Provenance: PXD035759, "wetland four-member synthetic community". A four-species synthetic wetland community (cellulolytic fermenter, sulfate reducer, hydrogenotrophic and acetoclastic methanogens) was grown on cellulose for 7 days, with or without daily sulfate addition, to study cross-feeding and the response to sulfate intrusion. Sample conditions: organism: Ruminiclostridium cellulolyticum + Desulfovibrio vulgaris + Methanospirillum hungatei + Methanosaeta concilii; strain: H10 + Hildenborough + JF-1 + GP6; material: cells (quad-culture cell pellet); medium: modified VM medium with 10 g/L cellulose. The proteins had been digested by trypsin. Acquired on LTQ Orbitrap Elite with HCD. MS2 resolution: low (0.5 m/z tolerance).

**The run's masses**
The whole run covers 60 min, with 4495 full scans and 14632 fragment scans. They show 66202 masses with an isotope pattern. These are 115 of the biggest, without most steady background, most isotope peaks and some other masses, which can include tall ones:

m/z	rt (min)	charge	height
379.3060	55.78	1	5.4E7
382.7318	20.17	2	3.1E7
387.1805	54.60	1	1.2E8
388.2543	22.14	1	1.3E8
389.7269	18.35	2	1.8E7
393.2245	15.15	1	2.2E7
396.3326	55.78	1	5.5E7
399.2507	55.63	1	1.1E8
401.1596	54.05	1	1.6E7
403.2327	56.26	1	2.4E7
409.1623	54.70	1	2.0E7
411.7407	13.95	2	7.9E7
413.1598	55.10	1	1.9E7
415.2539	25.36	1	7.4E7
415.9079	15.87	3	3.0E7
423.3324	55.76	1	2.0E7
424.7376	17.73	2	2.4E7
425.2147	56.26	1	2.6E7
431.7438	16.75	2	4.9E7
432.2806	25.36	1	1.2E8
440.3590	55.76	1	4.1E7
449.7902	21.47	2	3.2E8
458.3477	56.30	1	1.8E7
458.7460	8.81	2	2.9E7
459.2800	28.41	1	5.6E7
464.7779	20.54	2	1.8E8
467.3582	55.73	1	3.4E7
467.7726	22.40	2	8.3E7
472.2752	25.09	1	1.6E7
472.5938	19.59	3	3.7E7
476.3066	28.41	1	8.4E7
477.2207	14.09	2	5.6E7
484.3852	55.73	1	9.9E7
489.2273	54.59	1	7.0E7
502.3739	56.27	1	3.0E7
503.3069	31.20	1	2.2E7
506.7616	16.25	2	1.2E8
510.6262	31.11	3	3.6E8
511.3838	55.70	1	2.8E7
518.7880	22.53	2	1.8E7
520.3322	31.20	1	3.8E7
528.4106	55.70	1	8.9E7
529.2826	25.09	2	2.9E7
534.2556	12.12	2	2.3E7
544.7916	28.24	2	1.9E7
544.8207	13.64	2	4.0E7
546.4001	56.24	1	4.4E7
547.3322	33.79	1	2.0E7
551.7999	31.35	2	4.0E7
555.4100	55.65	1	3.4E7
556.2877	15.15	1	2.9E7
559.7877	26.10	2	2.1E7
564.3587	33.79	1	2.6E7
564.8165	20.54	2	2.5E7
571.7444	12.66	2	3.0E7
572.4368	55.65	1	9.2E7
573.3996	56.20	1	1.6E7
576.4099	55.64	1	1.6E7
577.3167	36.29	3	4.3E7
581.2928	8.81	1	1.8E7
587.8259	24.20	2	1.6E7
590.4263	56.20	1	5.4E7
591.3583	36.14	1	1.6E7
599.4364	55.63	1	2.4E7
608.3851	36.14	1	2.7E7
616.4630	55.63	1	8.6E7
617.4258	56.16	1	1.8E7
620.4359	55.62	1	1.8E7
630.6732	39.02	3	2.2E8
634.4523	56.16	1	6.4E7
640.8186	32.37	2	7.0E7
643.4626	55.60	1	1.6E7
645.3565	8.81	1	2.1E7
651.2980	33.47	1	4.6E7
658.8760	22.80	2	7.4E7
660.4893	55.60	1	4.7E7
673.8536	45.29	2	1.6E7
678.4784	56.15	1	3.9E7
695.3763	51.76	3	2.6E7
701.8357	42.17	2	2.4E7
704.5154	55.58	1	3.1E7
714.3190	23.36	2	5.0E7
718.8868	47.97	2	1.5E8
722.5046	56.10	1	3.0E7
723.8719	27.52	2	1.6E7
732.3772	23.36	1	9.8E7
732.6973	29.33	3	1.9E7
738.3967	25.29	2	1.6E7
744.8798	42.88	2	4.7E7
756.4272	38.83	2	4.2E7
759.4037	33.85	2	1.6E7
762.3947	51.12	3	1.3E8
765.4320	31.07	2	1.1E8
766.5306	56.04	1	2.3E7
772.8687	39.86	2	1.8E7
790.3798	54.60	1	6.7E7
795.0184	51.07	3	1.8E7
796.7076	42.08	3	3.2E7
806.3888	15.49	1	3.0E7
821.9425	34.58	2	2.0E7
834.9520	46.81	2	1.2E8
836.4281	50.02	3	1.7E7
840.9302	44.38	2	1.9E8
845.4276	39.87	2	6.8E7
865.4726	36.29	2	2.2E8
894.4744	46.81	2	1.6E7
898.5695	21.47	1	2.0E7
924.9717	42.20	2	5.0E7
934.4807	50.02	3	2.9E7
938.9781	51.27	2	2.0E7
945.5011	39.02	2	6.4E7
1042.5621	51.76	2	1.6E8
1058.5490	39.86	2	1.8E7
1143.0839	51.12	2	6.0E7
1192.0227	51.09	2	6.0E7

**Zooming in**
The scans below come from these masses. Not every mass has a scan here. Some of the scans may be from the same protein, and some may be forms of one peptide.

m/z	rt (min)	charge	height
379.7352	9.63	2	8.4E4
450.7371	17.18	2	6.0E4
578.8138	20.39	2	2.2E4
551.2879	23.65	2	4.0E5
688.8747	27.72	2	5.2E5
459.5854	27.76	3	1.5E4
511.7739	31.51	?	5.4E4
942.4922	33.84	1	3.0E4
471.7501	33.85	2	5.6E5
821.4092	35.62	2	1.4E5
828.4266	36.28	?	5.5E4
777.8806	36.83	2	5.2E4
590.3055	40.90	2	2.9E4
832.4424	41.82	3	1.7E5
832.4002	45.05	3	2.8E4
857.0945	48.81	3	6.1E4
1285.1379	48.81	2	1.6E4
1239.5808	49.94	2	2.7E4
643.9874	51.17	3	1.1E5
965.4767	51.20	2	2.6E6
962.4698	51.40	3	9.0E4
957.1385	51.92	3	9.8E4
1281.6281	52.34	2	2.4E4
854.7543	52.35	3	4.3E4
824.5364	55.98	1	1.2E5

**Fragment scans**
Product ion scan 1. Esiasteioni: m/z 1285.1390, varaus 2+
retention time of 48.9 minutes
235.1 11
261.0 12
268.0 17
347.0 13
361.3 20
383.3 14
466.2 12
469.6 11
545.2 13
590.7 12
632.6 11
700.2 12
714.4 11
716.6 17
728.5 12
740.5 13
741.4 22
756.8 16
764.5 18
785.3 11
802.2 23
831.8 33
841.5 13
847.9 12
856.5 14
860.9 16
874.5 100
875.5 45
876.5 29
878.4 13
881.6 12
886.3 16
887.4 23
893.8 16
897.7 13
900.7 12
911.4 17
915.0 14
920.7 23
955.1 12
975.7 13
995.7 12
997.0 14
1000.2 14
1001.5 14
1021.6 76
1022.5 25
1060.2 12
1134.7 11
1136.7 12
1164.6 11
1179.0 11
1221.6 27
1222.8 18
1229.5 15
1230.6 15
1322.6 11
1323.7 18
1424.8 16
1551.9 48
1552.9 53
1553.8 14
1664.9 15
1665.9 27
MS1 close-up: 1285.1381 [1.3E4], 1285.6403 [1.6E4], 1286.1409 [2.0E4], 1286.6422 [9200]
Fragment matches:
  361.3 y(3) +TLK
  874.5 y(8)
  1021.6 y(9) +F
  1134.7 y(10) +I
  1221.6 y(11) +S
  1551.9 y(15)
  1664.9 y(16) +L
  897.7 y(17)++ +E
  856.5 y(8)-H2O
  887.4 b(9)-H2O
  1001.5 b(10)-NH3
  875.5 y(8) M+1
  1022.5 y(9) M+1
  1222.8 y(11) M+1
  1552.9 y(15) M+1
Matches:
1. ATITNM[Oxidation]GAELGATTSIFPSDDVTLK, probable, 90%
Source protein: Aconitate hydratase (Ccel_2176, B8I485)

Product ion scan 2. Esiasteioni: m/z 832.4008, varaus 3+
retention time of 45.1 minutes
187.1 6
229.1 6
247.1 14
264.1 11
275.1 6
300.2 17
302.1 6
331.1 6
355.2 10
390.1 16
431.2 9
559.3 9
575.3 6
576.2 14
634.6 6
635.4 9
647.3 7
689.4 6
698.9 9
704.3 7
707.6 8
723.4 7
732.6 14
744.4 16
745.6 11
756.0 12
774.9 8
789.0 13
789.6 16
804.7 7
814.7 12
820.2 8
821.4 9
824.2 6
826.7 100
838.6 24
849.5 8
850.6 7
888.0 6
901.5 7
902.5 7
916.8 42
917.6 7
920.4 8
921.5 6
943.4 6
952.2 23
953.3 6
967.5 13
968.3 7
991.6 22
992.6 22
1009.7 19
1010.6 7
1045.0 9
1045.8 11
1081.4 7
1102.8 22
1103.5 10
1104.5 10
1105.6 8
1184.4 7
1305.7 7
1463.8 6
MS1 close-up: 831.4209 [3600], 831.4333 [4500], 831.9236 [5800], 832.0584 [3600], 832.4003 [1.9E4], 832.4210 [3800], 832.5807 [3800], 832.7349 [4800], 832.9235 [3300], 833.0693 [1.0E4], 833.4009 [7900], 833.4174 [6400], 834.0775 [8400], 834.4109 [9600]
Fragment matches:
  431.2 y(4)
  723.4 y(6) +EY
  967.5 y(8) +PF
  1081.4 y(9) +N
  1305.7 y(11) +SH
  1463.8 y(13) +SA
  732.6 y(13)++
  789.0 y(14)++ +I
  838.6 y(15)++ +V
  559.3 y(15)+++
  888.0 y(16)++ +V
  916.8 y(17)++ +G
  952.2 y(18)++ +A
  635.4 y(18)+++
  1009.7 y(19)++ +D
  1045.0 y(20)++ +A
  1102.8 y(21)++ +D
  1184.4 y(22)++ +Y
  820.2 b(8)
  300.2 y(3)-NH3
  275.1 b(2)-NH3
  390.1 b(3)-NH3
  575.3 b(5)-H2O
  647.3 b(6)-NH3
  704.3 b(7)-NH3
  901.5 b(9)-H2O
  698.9 b(14)-H2O++
  756.0 b(15)-H2O++
  264.1 a(2)
  576.2 b(5)-NH3 or y(5)-H2O
  826.7 parent-H2O+++
  968.3 y(8) M+1
Matches:
1. QYDADAGVVISASHNPFEYNGIK, confident, 99%
Source protein: Phosphoglucosamine mutase (glmM, B8I0I6)

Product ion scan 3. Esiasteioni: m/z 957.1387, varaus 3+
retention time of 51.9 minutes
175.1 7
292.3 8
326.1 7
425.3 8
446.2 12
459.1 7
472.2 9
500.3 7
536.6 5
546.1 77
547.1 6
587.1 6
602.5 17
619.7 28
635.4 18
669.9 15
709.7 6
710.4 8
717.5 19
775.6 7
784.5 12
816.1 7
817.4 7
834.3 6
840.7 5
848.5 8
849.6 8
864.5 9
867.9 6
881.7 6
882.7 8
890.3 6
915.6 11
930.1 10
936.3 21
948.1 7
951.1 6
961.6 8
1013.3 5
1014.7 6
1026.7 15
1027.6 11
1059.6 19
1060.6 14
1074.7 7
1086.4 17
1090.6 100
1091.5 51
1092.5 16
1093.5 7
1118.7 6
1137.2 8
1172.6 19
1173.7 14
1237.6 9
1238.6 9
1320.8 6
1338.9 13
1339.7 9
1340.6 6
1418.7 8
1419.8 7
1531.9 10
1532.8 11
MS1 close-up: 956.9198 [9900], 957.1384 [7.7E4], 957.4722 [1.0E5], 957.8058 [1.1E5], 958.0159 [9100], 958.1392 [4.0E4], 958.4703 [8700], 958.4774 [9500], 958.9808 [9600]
Fragment matches:
  175.1 y(1) +R
  446.2 y(4) +TAV
  602.5 y(6) +GV
  717.5 y(7) +D
  864.5 y(8) +M[Oxidation]
  1090.6 y(10) +PE
  546.1 y(10)++
  1237.6 y(11) +M[Oxidation]
  619.7 y(11)++
  669.9 y(12)++ +T
  849.6 y(15)++ +MDI
  292.3 b(2) +YK
  635.4 b(5) +ELT
  1059.6 b(9)
  587.1 b(10)++ +I
  1418.7 b(12) +MD
  1531.9 b(13) +I
  881.7 b(15)-H2O++
  930.1 b(16)-H2O++
  1060.6 b(9) M+1
  1091.5 y(10) M+1
  1419.8 b(12) M+1
  1532.8 b(13) M+1
Matches:
1. YKELTPDLVIMDITM[Oxidation]PEM[Oxidation]DGVTAVR, confident, 99%
Source protein: Stage 0 sporulation protein A homolog (Ccel_2037, B8I3P0)

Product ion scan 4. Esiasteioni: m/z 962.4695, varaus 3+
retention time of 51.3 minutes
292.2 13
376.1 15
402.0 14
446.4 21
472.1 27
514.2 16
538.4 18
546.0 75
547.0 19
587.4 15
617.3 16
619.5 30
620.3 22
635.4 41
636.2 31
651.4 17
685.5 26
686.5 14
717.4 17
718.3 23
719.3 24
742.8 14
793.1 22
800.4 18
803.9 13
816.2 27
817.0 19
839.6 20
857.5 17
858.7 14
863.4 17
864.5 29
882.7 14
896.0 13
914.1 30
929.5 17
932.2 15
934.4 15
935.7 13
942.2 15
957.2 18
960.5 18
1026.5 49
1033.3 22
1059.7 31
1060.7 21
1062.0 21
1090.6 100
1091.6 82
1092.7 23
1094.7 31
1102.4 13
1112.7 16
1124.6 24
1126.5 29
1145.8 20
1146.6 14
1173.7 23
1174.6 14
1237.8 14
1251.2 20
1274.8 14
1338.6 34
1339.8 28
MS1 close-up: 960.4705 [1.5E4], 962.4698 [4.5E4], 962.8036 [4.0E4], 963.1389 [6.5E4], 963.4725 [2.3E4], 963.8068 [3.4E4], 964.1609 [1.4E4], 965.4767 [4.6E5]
Fragment matches:
  446.4 y(4)
  717.4 y(7) +DGV
  864.5 y(8) +M[Oxidation]
  1090.6 y(10) +PE
  546.0 y(10)++
  857.5 y(15)++
  914.1 y(16)++ +I
  1126.5 y(20)++
  292.2 b(2) +YK
  635.4 b(5) +ELT
  960.5 b(8) +PDL
  1059.7 b(9) +V
  617.3 b(5)-H2O
  1060.7 b(9) M+1
  1091.6 y(10) M+1
Matches:
1. YKELTPDLVIMDITM[Dioxidation]PEM[Oxidation]DGVTAVR, unlikely, 25%
2. YKELTPDLVIM[Dioxidation]DITMPEM[Oxidation]DGVTAVR, unlikely, 15%
The doubt is over which residue is modified.
Source protein: Stage 0 sporulation protein A homolog (Ccel_2037, B8I3P0), if the peptide is right

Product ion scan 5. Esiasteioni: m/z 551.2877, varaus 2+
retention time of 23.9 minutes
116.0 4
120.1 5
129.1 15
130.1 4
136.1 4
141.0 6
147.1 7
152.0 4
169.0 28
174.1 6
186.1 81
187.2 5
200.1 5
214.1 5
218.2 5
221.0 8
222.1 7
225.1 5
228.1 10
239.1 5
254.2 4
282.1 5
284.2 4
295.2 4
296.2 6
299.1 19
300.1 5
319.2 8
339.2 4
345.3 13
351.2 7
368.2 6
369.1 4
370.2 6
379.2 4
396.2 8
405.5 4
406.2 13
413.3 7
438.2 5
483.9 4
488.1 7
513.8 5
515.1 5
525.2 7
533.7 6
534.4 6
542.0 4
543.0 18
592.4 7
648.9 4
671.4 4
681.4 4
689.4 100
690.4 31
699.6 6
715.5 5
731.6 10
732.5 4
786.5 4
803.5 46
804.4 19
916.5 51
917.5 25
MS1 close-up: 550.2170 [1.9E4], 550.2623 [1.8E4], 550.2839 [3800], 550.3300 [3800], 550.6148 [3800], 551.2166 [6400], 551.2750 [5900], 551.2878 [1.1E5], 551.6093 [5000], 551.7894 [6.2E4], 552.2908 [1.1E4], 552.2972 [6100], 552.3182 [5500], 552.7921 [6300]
Fragment matches:
  147.1 y(1) +K
  218.2 y(2) +A
  319.2 y(3) +T
  406.2 y(4) +S
  592.4 y(5) +W
  689.4 y(6) +P
  345.3 y(6)++
  803.5 y(7) +N
  916.5 y(8) +L
  186.1 b(2) +GQ
  299.1 b(3) +L
  413.3 b(4) +N
  129.1 y(1)-H2O
  671.4 y(6)-H2O
  786.5 y(7)-NH3
  169.0 b(2)-NH3
  282.1 b(3)-NH3
  396.2 b(4)-NH3
  690.4 y(6) M+1
  804.4 y(7) M+1
  917.5 y(8) M+1
Matches:
1. GQLNPWSTAK, confident, 99%
Source protein: Aconitate hydratase (Ccel_2176, B8I485)

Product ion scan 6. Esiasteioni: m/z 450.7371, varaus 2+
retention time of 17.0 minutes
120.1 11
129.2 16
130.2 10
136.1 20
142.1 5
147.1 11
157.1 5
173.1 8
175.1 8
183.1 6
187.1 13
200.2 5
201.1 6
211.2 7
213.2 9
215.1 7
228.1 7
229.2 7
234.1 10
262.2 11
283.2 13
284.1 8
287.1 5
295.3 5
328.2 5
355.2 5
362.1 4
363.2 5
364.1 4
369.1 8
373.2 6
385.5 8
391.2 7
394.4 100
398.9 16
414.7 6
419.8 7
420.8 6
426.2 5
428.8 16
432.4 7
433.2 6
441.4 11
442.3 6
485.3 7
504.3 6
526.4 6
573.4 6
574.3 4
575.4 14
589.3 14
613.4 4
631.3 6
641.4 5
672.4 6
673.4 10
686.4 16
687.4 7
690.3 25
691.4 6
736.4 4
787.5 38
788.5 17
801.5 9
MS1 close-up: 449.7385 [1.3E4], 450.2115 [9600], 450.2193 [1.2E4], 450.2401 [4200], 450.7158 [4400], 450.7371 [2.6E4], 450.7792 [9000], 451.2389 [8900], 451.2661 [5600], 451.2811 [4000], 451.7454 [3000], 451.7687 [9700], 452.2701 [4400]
Fragment matches:
  147.1 y(1) +K
  262.2 y(2) +D
  391.2 y(3) +E
  504.3 y(4) +I
  575.4 y(5) +A
  690.3 y(6) +D
  787.5 y(7) +P
  394.4 y(7)++
  211.2 b(2) +LP
  129.2 y(1)-H2O
  373.2 y(3)-H2O
  672.4 y(6)-H2O
  736.4 b(7)-H2O
  183.1 a(2)
  691.4 y(6) M+1
  788.5 y(7) M+1
Matches:
1. LPDAIEDK, confident, 99%
Source protein: Phosphoglucosamine mutase (glmM, B8I0I6)

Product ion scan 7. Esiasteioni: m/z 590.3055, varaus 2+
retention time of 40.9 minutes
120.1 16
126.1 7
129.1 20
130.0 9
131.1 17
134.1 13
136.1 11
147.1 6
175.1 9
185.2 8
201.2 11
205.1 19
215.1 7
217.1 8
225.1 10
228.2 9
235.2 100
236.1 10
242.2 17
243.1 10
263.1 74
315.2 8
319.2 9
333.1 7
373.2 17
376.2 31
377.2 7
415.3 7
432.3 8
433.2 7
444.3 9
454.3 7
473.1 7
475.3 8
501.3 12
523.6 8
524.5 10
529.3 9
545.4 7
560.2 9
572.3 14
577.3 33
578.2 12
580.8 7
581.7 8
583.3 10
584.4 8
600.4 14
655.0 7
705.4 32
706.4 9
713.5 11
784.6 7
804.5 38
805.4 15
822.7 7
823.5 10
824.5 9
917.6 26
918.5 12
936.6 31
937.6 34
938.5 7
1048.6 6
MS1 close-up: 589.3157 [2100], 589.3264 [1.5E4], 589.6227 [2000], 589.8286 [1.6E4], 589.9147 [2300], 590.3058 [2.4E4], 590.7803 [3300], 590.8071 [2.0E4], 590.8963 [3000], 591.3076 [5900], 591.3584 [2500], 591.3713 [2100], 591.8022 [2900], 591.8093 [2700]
Fragment matches:
  134.1 y(1) +D
  205.1 y(2) +A
  333.1 y(3) +Q
  577.3 y(5) +PF
  705.4 y(6) +K
  804.5 y(7) +V
  917.6 y(8) +I
  263.1 b(2) +DF
  376.2 b(3) +I
  475.3 b(4) +V
  315.2 y(3)-H2O
  235.2 a(2)
  120.1 immonium F
  377.2 b(3) M+1
  578.2 y(5) M+1
  706.4 y(6) M+1
  805.4 y(7) M+1
  918.5 y(8) M+1
Matches:
1. DFIVKPFQAD, confident, 99%
Source protein: Stage 0 sporulation protein A homolog (Ccel_2037, B8I3P0)

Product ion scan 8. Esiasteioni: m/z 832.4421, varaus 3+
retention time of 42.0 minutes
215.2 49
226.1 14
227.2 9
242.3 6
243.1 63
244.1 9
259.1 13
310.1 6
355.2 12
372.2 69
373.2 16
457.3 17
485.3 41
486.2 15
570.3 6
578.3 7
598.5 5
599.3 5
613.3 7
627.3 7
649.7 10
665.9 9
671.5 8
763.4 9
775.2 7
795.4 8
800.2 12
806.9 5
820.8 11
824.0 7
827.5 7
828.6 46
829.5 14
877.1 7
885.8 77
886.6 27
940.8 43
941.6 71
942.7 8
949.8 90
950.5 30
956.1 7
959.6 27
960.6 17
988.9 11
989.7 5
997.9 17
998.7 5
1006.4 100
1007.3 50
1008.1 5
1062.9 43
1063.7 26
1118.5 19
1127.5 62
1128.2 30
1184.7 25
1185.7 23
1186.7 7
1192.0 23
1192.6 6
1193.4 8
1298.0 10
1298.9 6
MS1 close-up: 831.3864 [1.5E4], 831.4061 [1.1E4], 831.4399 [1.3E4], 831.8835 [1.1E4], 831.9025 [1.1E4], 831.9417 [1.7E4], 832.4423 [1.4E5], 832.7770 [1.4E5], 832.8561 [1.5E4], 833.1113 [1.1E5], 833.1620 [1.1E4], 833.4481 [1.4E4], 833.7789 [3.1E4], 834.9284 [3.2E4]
Fragment matches:
  578.3 y(5)
  763.4 y(7) +GQ
  959.6 y(9) +PV
  1184.7 y(11) +PK
  649.7 y(12)++ +L
  800.2 y(15)++ +GED
  828.6 y(16)++ +G
  885.8 y(17)++ +N
  949.8 y(18)++ +Q
  1006.4 y(19)++ +I
  1062.9 y(20)++ +I
  1127.5 y(21)++ +E
  1192.0 y(22)++ +E
  243.1 b(2) +IE
  372.2 b(3) +E
  485.3 b(4) +I
  598.5 b(5) +I
  941.6 y(9)-H2O
  226.1 b(2)-NH3
  950.5 b(18)-H2O++
  215.2 a(2)
  457.3 a(4)
  570.3 a(5)
  373.2 b(3) M+1
  486.2 b(4) M+1
  942.7 y(9)-H2O M+1
  960.6 y(9) M+1
  1185.7 y(11) M+1
Matches:
1. IEEIIQNGGEDLPKPVGQNIGFK, confident, 99%
Source protein: Phosphoglucosamine mutase (glmM, B8I0I6)

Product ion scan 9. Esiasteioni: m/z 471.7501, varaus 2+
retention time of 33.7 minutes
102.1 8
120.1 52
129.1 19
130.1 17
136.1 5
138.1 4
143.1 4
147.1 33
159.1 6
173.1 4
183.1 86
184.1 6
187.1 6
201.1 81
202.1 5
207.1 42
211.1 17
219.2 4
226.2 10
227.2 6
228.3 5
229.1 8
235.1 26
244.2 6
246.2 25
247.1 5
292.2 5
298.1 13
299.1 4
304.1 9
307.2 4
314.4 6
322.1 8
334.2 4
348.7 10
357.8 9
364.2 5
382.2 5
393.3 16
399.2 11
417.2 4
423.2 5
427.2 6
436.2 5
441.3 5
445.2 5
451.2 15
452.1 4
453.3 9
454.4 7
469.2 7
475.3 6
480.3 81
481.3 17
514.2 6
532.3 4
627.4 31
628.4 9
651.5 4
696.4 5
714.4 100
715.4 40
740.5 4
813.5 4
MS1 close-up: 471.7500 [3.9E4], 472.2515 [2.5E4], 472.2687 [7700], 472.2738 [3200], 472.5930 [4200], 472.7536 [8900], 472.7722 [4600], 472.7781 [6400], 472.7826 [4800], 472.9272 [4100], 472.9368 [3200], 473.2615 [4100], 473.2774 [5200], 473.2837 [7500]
Fragment matches:
  147.1 y(1) +K
  246.2 y(2) +V
  393.3 y(3) +F
  480.3 y(4) +S
  627.4 y(5) +F
  714.4 y(6) +S
  357.8 y(6)++
  813.5 y(7) +V
  229.1 b(2) +EV
  129.1 y(1)-H2O
  696.4 y(6)-H2O
  348.7 y(6)-H2O++
  211.1 b(2)-H2O
  298.1 b(3)-H2O
  445.2 b(4)-H2O
  532.3 b(5)-H2O
  102.1 a(1)
  201.1 a(2)
  120.1 immonium F
  481.3 y(4) M+1
  628.4 y(5) M+1
  715.4 y(6) M+1
Matches:
1. EVSFSFVK, confident, 99%
Source protein: Indole-3-glycerol phosphate synthase (trpC, B8I0V0)

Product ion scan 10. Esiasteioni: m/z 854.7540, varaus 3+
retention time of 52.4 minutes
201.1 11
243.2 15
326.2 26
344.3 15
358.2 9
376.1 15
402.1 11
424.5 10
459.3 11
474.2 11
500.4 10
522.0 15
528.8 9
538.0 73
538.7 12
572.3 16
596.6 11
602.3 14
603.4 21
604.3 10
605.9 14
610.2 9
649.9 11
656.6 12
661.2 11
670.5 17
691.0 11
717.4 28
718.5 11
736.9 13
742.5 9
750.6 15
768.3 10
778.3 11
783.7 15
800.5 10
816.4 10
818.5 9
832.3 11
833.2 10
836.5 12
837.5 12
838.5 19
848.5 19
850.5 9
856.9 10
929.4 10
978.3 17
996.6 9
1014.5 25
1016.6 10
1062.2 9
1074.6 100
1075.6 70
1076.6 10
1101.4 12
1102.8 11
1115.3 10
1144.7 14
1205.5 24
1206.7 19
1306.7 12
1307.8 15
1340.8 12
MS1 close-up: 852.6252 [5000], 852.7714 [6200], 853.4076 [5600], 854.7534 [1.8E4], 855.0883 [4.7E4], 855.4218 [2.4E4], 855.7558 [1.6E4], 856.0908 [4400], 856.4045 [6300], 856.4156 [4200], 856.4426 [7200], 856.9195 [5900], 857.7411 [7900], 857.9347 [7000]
Fragment matches:
  602.3 y(6)
  717.4 y(7) +D
  848.5 y(8) +M
  1074.6 y(10) +PE
  538.0 y(10)++
  1205.5 y(11) +M
  603.4 y(11)++
  1306.7 y(12) +T
  243.2 b(2) +EL
  344.3 b(3) +T
  326.2 b(3)-H2O
  670.5 b(12)-H2O++
  768.3 b(7) or y(14)++
  718.5 y(7) M+1
  1075.6 y(10) M+1
  1206.7 y(11) M+1
Matches:
1. ELTPDLVIM[Oxidation]DITMPEMDGVTAVR, probable, 90%
Source protein: Stage 0 sporulation protein A homolog (Ccel_2037, B8I3P0)

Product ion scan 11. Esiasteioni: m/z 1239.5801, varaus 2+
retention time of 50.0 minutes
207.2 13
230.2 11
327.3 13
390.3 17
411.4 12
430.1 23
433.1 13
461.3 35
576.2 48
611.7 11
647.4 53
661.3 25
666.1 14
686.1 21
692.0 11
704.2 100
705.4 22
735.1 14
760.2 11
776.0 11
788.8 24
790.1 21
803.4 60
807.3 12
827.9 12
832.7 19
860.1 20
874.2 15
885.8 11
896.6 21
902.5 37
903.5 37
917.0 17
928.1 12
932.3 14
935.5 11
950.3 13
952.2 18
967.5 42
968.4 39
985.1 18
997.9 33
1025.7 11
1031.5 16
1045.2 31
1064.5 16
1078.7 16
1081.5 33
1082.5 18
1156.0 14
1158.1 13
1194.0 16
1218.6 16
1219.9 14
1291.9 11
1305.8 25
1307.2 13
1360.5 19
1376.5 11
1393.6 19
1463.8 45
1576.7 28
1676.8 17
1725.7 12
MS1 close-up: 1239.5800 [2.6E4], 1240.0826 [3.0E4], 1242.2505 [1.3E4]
Relative to scan 2, the neutral mass is about 17.03 Da lighter. Shared peaks include scan 2's y(8), y(9), y(11), y(13), y(18)++ and y(20)++. Moved by the same mass: that scan's b(8) to 803.4.
Fragment matches:
  967.5 y(8)
  1081.5 y(9) +N
  1218.6 y(10) +H
  1305.8 y(11) +S
  1376.5 y(12) +A
  1463.8 y(13) +S
  1576.7 y(14) +I
  952.2 y(18)++
  1045.2 y(20)++ +AD
  390.3 b(3) +[Gln->pyro-Glu]-QYD
  461.3 b(4) +A
  576.2 b(5) +D
  647.4 b(6) +A
  704.2 b(7) +G
  803.4 b(8) +V
  902.5 b(9) +V
  1064.5 y(9)-NH3
  686.1 b(7)-H2O
  433.1 a(4)
  705.4 b(7) M+1
  1082.5 y(9) M+1
Matches:
1. [Gln->pyro-Glu]-QYDADAGVVISASHNPFEYNGIK, confident, 99%
Source protein: Phosphoglucosamine mutase (glmM, B8I0I6)

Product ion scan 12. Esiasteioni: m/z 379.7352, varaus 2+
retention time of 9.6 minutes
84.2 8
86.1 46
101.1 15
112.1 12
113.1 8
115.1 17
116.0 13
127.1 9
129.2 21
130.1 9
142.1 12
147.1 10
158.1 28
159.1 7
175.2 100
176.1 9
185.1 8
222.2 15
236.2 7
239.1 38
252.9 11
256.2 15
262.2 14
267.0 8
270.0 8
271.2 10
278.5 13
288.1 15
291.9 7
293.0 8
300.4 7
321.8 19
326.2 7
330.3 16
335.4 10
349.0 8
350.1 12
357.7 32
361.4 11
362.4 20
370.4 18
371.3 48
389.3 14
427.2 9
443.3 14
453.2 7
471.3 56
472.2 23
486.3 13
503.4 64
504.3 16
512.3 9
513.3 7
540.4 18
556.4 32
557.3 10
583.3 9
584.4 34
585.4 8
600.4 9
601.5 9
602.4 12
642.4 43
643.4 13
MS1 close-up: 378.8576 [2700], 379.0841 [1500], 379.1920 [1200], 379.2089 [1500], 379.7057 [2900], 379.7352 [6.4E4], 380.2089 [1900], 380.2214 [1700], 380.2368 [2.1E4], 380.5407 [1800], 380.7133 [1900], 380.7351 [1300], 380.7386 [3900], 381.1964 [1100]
Fragment matches: none made
Matches: unidentified

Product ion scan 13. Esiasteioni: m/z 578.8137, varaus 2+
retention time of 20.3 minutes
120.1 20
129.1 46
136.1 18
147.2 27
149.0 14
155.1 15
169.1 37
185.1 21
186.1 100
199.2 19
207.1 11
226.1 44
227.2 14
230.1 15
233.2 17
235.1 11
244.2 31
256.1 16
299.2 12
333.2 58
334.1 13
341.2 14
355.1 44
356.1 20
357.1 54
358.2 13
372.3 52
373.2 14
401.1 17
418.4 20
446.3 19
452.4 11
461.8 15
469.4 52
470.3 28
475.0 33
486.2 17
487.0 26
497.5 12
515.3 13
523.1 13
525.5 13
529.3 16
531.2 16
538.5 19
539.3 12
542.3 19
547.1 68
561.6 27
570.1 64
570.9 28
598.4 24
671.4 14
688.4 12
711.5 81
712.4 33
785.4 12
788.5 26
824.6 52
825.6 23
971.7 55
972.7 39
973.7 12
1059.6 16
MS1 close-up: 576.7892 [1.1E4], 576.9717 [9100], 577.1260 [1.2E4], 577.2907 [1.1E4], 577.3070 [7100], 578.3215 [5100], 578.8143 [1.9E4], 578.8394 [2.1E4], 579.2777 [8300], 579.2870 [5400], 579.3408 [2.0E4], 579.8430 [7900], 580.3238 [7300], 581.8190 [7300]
Fragment matches:
  147.2 y(1) +K
  446.3 y(4) +AEV
  244.2 b(3) +DGA
  341.2 b(4) +P
  598.4 b(6) +EK
  711.5 b(7) +L
  155.1 b(2)-H2O
  226.1 b(3)-H2O
  570.1 parent-H2O++
  712.4 b(7) M+1
Matches:
1. DGAPEKLAEVK, possible, 45%
Source protein: Peptidase families S8 and S53, putative (MCON_3546, F4BWE7, Methanothrix soehngenii), if the peptide is right

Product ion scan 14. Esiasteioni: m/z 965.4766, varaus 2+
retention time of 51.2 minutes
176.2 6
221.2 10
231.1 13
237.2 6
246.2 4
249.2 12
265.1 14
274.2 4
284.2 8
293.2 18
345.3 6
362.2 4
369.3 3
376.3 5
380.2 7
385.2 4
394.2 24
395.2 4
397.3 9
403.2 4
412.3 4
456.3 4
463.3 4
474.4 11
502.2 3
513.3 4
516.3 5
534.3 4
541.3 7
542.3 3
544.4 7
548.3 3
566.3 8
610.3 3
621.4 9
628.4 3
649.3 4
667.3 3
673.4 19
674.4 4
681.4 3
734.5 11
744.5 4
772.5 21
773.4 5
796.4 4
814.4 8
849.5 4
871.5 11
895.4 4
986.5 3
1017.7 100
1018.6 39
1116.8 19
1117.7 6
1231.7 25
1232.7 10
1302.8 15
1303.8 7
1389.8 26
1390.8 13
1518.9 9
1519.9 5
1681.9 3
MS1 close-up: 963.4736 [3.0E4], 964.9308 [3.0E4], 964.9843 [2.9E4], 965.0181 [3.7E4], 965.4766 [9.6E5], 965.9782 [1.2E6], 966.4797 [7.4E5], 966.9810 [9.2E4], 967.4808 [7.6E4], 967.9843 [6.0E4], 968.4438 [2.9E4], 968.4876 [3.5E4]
Fragment matches:
  246.2 y(2) +VK
  345.3 y(3) +V
  474.4 y(4) +E
  621.4 y(5) +F
  734.5 y(6) +L
  849.5 y(7) +D
  1017.7 y(9) +PA
  1116.8 y(10) +V
  1231.7 y(11) +D
  1302.8 y(12) +A
  1389.8 y(13) +S
  1518.9 y(14) +E
  1681.9 y(15) +Y
  249.2 b(2) +FT
  412.3 b(3) +Y
  541.3 b(4) +E
  628.4 b(5) +S
  814.4 b(7) +AD
  456.3 y(4)-H2O
  231.1 b(2)-H2O
  394.2 b(3)-H2O
  610.3 b(5)-H2O
  681.4 b(6)-H2O
  796.4 b(7)-H2O
  895.4 b(8)-H2O
  221.2 a(2)
  513.3 a(4)
  395.2 b(3)-H2O M+1
  1018.6 y(9) M+1
  1117.7 y(10) M+1
  1232.7 y(11) M+1
  1303.8 y(12) M+1
  1390.8 y(13) M+1
  1519.9 y(14) M+1
Matches:
1. FTYESADVPADLFEVVK, confident, 99%
Source protein: Polyribonucleotide nucleotidyltransferase (pnp, B8I2R5)

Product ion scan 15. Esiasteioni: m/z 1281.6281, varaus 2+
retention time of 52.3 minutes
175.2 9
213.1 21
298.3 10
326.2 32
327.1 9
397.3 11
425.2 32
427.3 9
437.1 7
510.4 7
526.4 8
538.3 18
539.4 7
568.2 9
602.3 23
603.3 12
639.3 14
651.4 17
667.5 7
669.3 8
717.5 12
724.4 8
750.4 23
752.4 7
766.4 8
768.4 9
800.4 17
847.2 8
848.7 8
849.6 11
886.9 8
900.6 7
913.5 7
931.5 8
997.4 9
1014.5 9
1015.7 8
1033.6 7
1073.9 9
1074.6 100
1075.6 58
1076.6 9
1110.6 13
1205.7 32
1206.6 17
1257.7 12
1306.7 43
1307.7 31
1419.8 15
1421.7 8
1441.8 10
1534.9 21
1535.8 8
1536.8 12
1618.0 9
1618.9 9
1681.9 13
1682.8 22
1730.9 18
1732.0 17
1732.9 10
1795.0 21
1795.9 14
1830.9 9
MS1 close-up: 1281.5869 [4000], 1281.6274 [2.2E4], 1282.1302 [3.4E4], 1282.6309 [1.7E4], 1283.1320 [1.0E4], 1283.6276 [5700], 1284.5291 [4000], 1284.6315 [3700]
Same neutral mass as scan 10, at another charge and at about the same time. The peaks in common include scan 10's y(7), y(8), y(10), y(11) and y(12).
Fragment matches:
  175.2 y(1) +R
  717.5 y(7)
  848.7 y(8) +M
  1074.6 y(10) +PE
  1205.7 y(11) +M
  1306.7 y(12) +T
  1419.8 y(13) +I
  1534.9 y(14) +D
  1681.9 y(15) +M[Oxidation]
  1795.0 y(16) +I
  669.3 b(6)
  326.2 b(3)-H2O
  538.3 b(5)-H2O
  651.4 b(6)-H2O
  750.4 b(7)-H2O
  539.4 b(5)-H2O M+1
  1075.6 y(10) M+1
  1206.6 y(11) M+1
  1307.7 y(12) M+1
  1535.8 y(14) M+1
  1795.9 y(16) M+1
Matches:
1. ELTPDLVIM[Oxidation]DITMPEMDGVTAVR, confident, 99%
Source protein: Stage 0 sporulation protein A homolog (Ccel_2037, B8I3P0)

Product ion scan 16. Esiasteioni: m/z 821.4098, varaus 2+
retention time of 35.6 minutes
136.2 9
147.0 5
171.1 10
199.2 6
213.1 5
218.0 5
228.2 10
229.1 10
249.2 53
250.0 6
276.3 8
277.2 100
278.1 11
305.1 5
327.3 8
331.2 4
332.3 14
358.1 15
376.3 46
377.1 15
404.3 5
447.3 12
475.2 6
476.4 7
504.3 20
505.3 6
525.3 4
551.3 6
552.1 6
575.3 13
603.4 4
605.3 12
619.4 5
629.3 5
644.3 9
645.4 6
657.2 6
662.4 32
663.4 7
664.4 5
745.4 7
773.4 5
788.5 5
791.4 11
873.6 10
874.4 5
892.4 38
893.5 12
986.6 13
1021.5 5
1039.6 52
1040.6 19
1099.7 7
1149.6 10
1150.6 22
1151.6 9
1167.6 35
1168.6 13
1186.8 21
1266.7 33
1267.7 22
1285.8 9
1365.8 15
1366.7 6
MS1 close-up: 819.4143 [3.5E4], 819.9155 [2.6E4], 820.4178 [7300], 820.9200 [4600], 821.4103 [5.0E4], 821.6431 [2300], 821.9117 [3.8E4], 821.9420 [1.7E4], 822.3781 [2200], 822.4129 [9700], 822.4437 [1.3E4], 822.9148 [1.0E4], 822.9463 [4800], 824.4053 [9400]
Fragment matches:
  332.3 y(3) +NAK
  447.3 y(4) +D
  504.3 y(5) +G
  605.3 y(6) +T
  662.4 y(7) +G
  791.4 y(8) +E
  892.4 y(9) +T
  1039.6 y(10) +F
  1167.6 y(11) +Q
  1266.7 y(12) +V
  1365.8 y(13) +V
  277.2 b(2) +YL
  376.3 b(3) +V
  475.2 b(4) +V
  603.4 b(5) +Q
  644.3 y(7)-H2O
  773.4 y(8)-H2O
  1021.5 y(10)-H2O
  1149.6 y(11)-H2O
  1150.6 y(11)-NH3
  249.2 a(2)
  575.3 a(5) or y(11)-H2O++
  377.1 b(3) M+1
  505.3 y(5) M+1
  663.4 y(7) M+1
  893.5 y(9) M+1
  1040.6 y(10) M+1
  1151.6 y(11)-NH3 M+1
  1168.6 y(11) M+1
  1267.7 y(12) M+1
  1366.7 y(13) M+1
Matches:
1. YLVVQFTEGTGDNAK, confident, 99%
Source protein: Atrophied bacterial Ig domain-containing protein (Ccel_3020, B8I8Y0)

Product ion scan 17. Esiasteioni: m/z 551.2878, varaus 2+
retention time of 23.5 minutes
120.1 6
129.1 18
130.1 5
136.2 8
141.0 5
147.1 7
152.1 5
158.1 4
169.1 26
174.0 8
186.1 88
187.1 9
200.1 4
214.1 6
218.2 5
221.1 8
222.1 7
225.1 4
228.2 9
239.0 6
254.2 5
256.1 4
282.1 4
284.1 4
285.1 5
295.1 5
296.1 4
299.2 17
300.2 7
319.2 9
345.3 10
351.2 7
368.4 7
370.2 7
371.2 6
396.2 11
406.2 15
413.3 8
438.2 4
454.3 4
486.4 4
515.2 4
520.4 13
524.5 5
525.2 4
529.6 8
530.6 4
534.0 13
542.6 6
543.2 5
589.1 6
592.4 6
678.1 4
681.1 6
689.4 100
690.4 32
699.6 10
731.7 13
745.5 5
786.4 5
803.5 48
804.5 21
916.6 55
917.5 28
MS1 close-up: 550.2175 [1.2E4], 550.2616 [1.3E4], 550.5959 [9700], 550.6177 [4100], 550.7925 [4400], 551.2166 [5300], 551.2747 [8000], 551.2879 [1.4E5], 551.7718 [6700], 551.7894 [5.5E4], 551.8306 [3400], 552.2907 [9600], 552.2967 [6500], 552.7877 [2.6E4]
The same precursor as scan 5 and at about the same time. Recurring here: that scan's y(2), y(3), y(4), y(5), y(6), y(6)++, y(7) and y(8).
Fragment matches:
  147.1 y(1) +K
  218.2 y(2) +A
  319.2 y(3) +T
  406.2 y(4) +S
  592.4 y(5) +W
  689.4 y(6) +P
  345.3 y(6)++
  803.5 y(7) +N
  916.6 y(8) +L
  186.1 b(2) +GQ
  299.2 b(3) +L
  413.3 b(4) +N
  129.1 y(1)-H2O
  200.1 y(2)-H2O
  786.4 y(7)-NH3
  169.1 b(2)-NH3
  396.2 b(4)-NH3
  158.1 a(2)
  690.4 y(6) M+1
  804.5 y(7) M+1
  917.5 y(8) M+1
Matches:
1. GQLNPWSTAK, confident, 99%
Source protein: Aconitate hydratase (Ccel_2176, B8I485)

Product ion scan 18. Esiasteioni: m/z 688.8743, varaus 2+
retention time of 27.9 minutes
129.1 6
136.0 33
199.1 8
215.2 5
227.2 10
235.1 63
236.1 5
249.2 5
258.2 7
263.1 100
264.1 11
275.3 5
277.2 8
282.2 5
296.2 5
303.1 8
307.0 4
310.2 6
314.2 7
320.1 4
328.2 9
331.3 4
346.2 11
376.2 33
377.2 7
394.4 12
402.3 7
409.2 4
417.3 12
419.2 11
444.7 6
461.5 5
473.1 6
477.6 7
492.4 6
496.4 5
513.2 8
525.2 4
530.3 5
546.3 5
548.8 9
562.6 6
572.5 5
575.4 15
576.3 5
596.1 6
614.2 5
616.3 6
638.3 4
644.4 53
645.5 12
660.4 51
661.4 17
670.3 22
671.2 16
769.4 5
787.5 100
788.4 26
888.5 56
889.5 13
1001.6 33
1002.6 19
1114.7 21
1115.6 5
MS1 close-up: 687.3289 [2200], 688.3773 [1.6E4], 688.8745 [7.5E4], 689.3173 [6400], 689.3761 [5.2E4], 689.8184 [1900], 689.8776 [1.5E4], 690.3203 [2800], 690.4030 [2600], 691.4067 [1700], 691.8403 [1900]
Fragment matches:
  275.3 y(2) +QK
  346.2 y(3) +A
  417.3 y(4) +A
  575.4 y(6) +SA
  787.5 y(8) +PD
  394.4 y(8)++
  888.5 y(9) +T
  1001.6 y(10) +L
  1114.7 y(11) +I
  263.1 b(2) +VY
  376.2 b(3) +I
  129.1 y(1)-H2O
  258.2 y(2)-NH3
  328.2 y(3)-H2O
  769.4 y(8)-H2O
  572.5 b(5)-H2O
  235.1 a(2)
  461.5 a(4)
  136.0 immonium Y
  377.2 b(3) M+1
  576.3 y(6) M+1
  788.4 y(8) M+1
  1002.6 y(10) M+1
  1115.6 y(11) M+1
Matches:
1. VYILTPDSAAAQK, confident, 99%
Source protein: Polyribonucleotide nucleotidyltransferase (pnp, B8I2R5)

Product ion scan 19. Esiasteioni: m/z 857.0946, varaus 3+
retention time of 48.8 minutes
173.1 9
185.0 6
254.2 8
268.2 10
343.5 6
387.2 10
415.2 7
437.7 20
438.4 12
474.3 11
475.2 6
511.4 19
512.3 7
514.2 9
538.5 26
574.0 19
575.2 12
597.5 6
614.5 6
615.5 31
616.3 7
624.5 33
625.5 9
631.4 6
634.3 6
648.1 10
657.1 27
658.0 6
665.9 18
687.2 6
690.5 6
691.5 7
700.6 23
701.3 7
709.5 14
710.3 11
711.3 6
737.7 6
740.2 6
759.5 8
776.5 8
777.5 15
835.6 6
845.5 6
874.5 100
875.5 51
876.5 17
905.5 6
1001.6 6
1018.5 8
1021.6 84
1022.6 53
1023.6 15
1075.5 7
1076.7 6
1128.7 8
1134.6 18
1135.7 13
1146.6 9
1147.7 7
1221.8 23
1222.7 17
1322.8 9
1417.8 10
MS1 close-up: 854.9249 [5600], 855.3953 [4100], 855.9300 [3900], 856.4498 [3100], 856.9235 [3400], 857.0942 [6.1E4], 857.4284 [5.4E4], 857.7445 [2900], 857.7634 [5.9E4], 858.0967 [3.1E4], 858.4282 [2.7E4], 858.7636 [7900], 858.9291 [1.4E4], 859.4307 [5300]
Same neutral mass as scan 1, in a different charge state and at about the same time. Shared peaks include that scan's y(8), y(9), y(10) and y(11).
Fragment matches:
  690.5 y(6)
  777.5 y(7) +S
  874.5 y(8) +P
  437.7 y(8)++
  1021.6 y(9) +F
  511.4 y(9)++
  1134.6 y(10) +I
  1221.8 y(11) +S
  1322.8 y(12) +T
  173.1 b(2) +AT
  387.2 b(4) +IT
  905.5 b(9)
  1018.5 b(10) +L
  1075.5 b(11) +G
  538.5 b(11)++
  1146.6 b(12) +A
  574.0 b(12)++
  624.5 b(13)++ +T
  268.2 b(3)-H2O
  631.4 b(6)-NH3
  1001.6 b(10)-NH3
  615.5 b(13)-H2O++
  665.9 b(14)-H2O++
  1417.8 b(15)-H2O
  709.5 b(15)-H2O++
  759.5 y(7)-H2O or b(8)-NH3
  875.5 y(8) M+1
  1022.6 y(9) M+1
  1135.7 y(10) M+1
  1147.7 b(12) M+1
  1222.7 y(11) M+1
Matches:
1. ATITNM[Oxidation]GAELGATTSIFPSDDVTLK, confident, 99%
Source protein: Aconitate hydratase (Ccel_2176, B8I485)

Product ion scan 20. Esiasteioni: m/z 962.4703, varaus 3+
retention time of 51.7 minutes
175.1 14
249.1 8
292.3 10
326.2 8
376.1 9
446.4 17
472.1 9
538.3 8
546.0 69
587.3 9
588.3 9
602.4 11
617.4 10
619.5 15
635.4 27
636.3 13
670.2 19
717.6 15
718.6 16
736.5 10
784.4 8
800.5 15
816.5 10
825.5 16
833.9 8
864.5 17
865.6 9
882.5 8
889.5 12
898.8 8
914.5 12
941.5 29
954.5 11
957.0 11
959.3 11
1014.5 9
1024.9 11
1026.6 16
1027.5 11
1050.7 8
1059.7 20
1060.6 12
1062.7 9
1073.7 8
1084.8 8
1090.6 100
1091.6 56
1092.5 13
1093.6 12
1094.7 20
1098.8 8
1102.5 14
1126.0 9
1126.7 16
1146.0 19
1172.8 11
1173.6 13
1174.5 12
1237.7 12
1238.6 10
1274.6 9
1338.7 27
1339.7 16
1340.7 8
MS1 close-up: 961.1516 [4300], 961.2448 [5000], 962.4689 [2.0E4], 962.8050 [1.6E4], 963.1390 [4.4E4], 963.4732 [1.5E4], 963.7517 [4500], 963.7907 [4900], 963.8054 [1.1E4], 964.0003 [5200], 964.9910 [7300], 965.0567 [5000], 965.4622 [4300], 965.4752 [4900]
Fragment matches:
  175.1 y(1) +R
  446.4 y(4) +TAV
  602.4 y(6) +GV
  717.6 y(7) +D
  864.5 y(8) +M[Oxidation]
  1090.6 y(10) +PE
  546.0 y(10)++
  1126.0 y(20)++
  292.3 b(2) +YK
  635.4 b(5) +ELT
  1059.7 b(9)
  1172.8 b(10) +I
  898.8 b(15)++
  617.4 b(5)-H2O
  636.3 b(5) M+1
  865.6 y(8) M+1
  1060.6 b(9) M+1
  1091.6 y(10) M+1
Matches:
1. YKELTPDLVIMDITM[Dioxidation]PEM[Oxidation]DGVTAVR, possible, 40%
Source protein: Stage 0 sporulation protein A homolog (Ccel_2037, B8I3P0), if the peptide is right

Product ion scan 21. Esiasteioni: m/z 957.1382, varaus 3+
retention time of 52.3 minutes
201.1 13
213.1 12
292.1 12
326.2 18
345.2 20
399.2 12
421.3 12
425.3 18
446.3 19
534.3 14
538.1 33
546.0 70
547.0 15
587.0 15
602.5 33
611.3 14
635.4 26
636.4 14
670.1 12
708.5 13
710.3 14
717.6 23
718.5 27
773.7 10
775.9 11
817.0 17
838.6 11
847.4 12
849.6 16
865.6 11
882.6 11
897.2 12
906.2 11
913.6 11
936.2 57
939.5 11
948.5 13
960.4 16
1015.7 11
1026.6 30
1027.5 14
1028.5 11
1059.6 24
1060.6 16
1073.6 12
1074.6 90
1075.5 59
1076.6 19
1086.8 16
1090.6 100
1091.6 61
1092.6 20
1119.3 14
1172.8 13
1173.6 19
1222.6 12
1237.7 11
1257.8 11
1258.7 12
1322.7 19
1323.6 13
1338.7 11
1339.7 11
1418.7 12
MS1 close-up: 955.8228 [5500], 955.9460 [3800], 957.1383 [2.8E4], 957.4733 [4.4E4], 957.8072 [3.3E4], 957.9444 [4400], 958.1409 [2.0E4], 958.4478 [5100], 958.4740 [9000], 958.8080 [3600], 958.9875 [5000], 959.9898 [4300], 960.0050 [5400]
The same precursor as scan 3 and at about the same time. The peaks in common include that scan's b(12), y(4), y(6), y(10), y(10)++, y(11), y(12)++ and y(15)++.
Fragment matches:
  345.2 y(3) +AVR
  446.3 y(4) +T
  602.5 y(6) +GV
  1090.6 y(10)
  546.0 y(10)++
  1237.7 y(11) +M[Oxidation]
  1338.7 y(12) +T
  670.1 y(12)++
  849.6 y(15)++ +MDI
  906.2 y(16)++ +I
  292.1 b(2) +YK
  421.3 b(3) +E
  534.3 b(4) +L
  635.4 b(5) +T
  847.4 b(7) +PD
  960.4 b(8) +L
  1059.6 b(9) +V
  1172.8 b(10) +I
  587.0 b(10)++
  1418.7 b(12) +MD
  817.0 b(14)++ +IT
  636.4 b(5) M+1
  1060.6 b(9) M+1
  1091.6 y(10) M+1
Matches:
1. YKELTPDLVIMDITM[Oxidation]PEM[Oxidation]DGVTAVR, probable, 90%
2. YKELTPDLVIM[Oxidation]DITMPEM[Oxidation]DGVTAVR, unlikely, 10%
The doubt is over which residue is modified.
Source protein: Stage 0 sporulation protein A homolog (Ccel_2037, B8I3P0)

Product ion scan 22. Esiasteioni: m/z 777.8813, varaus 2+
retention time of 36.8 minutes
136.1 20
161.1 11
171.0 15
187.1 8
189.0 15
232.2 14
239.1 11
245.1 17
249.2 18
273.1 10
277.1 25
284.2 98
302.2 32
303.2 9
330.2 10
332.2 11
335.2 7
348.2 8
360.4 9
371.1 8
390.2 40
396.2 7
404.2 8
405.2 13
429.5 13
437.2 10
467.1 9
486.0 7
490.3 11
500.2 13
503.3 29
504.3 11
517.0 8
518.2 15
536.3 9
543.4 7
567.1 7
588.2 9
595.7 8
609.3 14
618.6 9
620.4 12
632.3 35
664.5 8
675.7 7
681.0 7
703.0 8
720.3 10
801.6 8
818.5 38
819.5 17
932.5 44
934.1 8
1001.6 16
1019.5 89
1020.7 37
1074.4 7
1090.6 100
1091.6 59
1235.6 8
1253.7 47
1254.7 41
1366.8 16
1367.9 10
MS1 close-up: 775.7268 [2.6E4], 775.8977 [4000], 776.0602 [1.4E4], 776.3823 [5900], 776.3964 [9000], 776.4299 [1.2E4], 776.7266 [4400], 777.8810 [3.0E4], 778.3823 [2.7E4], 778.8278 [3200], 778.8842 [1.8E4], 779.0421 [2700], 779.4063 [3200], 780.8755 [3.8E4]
Fragment matches:
  232.2 y(2) +GR
  390.2 y(4) +SA
  503.3 y(5) +L
  632.3 y(6) +E
  818.5 y(7) +W
  932.5 y(8) +N
  1019.5 y(9) +S
  1090.6 y(10) +A
  1253.7 y(11) +Y
  1366.8 y(12) +L
  189.0 b(2) +ST
  302.2 b(3) +L
  536.3 b(5) +YA
  1001.6 y(9)-H2O
  171.0 b(2)-H2O
  284.2 b(3)-H2O
  518.2 b(5)-H2O
  720.3 b(7)-NH3
  161.1 a(2)
  136.1 immonium Y
  504.3 y(5) M+1
  819.5 y(7) M+1
  1020.7 y(9) M+1
  1091.6 y(10) M+1
  1254.7 y(11) M+1
  1367.9 y(12) M+1
Matches:
1. STLYASNWELSAGR, confident, 99%
Source protein: OmpA/MotB domain protein (Ccel_0263, B8I570)

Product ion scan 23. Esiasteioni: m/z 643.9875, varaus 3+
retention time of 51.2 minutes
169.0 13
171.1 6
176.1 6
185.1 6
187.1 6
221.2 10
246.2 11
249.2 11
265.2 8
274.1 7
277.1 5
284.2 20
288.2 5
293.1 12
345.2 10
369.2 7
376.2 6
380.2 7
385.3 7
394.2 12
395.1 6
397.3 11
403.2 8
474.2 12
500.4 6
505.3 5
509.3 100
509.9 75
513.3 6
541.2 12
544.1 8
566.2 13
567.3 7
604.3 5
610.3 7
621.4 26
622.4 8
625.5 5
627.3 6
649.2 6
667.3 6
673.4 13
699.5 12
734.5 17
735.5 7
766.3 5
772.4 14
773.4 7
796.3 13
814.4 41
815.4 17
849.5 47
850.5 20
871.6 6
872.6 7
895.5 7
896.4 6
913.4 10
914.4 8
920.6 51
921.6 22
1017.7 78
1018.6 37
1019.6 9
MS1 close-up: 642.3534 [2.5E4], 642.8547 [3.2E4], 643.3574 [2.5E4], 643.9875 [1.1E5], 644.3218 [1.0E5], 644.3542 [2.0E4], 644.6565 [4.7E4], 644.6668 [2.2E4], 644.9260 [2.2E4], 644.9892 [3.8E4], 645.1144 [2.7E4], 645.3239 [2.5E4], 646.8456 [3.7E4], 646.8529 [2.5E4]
The same neutral mass as scan 14, in a different charge state and at about the same time. Recurring here: that scan's b(4), b(7), y(2), y(3), y(5), y(6), y(7) and y(9).
Fragment matches:
  246.2 y(2) +VK
  345.2 y(3) +V
  621.4 y(5) +FE
  734.5 y(6) +L
  849.5 y(7) +D
  920.6 y(8) +A
  1017.7 y(9) +P
  509.3 y(9)++
  249.2 b(2) +FT
  541.2 b(4) +YE
  699.5 b(6) +SA
  814.4 b(7) +D
  913.4 b(8) +V
  604.3 y(5)-NH3
  500.4 y(9)-H2O++
  394.2 b(3)-H2O
  610.3 b(5)-H2O
  796.3 b(7)-H2O
  895.5 b(8)-H2O
  221.2 a(2)
  513.3 a(4)
  622.4 y(5) M+1
  735.5 y(6) M+1
  815.4 b(7) M+1
  850.5 y(7) M+1
  921.6 y(8) M+1
  1018.6 y(9) M+1
Matches:
1. FTYESADVPADLFEVVK, confident, 99%
Source protein: Polyribonucleotide nucleotidyltransferase (pnp, B8I2R5)

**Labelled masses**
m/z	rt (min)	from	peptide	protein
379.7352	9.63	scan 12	no label	-
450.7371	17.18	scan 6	LPDAIEDK	glmM
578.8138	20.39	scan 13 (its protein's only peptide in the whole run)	DGAPEKLAEVK (only a guess)	Peptidase families S8 and S53, putative (F4BWE7), if the peptide is right (rests on one peptide)
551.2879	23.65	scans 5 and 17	GQLNPWSTAK	Aconitate hydratase (B8I485)
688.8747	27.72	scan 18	VYILTPDSAAAQK	pnp
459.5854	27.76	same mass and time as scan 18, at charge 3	VYILTPDSAAAQK	pnp
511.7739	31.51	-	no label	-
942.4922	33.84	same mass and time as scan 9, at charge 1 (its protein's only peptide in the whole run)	EVSFSFVK	trpC (rests on one peptide)
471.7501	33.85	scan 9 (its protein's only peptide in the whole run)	EVSFSFVK	trpC (rests on one peptide)
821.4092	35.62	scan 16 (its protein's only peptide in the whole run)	YLVVQFTEGTGDNAK	Atrophied bacterial Ig domain-containing protein (B8I8Y0) (rests on one peptide)
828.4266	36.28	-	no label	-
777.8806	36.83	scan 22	STLYASNWELSAGR	OmpA/MotB domain protein (B8I570)
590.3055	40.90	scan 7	DFIVKPFQAD	Stage 0 sporulation protein A homolog (B8I3P0)
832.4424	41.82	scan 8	IEEIIQNGGEDLPKPVGQNIGFK	glmM
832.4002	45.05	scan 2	QYDADAGVVISASHNPFEYNGIK	glmM
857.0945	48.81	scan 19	ATITNM[Oxidation]GAELGATTSIFPSDDVTLK	Aconitate hydratase (B8I485)
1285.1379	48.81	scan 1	ATITNM[Oxidation]GAELGATTSIFPSDDVTLK	Aconitate hydratase (B8I485)
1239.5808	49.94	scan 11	[Gln->pyro-Glu]-QYDADAGVVISASHNPFEYNGIK	glmM
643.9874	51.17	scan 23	FTYESADVPADLFEVVK	pnp
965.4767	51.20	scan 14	FTYESADVPADLFEVVK	pnp
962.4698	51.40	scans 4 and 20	YKELTPDLVIMDITM[Dioxidation]PEM[Oxidation]DGVTAVR (only a guess)	Stage 0 sporulation protein A homolog (B8I3P0), if the peptide is right
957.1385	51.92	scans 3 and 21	YKELTPDLVIMDITM[Oxidation]PEM[Oxidation]DGVTAVR	Stage 0 sporulation protein A homolog (B8I3P0)
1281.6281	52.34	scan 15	ELTPDLVIM[Oxidation]DITMPEMDGVTAVR	Stage 0 sporulation protein A homolog (B8I3P0)
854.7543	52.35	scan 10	ELTPDLVIM[Oxidation]DITMPEMDGVTAVR	Stage 0 sporulation protein A homolog (B8I3P0)
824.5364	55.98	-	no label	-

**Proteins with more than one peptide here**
- Scans 1, 5, 17 and 19: 2 peptides of Aconitate hydratase (Ccel_2176, B8I485). These scans cover residues 163-172 and 208-232 of its 642 residues.
- Scans 2, 6, 8 and 11: 3 peptides of Phosphoglucosamine mutase (glmM, B8I0I6). These scans cover residues 89-111 and 120-150 of its 449 residues.
- Scans 3, 7, 10, 15 and 21: 3 peptides of Stage 0 sporulation protein A homolog (Ccel_2037, B8I3P0). These scans cover residues 43-67 and 100-109 of its 120 residues. Scans 4 and 20 may belong here too.
- Scans 14, 18 and 23: 2 peptides of Polyribonucleotide nucleotidyltransferase (pnp, B8I2R5). These scans cover residues 229-245 and 596-608 of its 703 residues.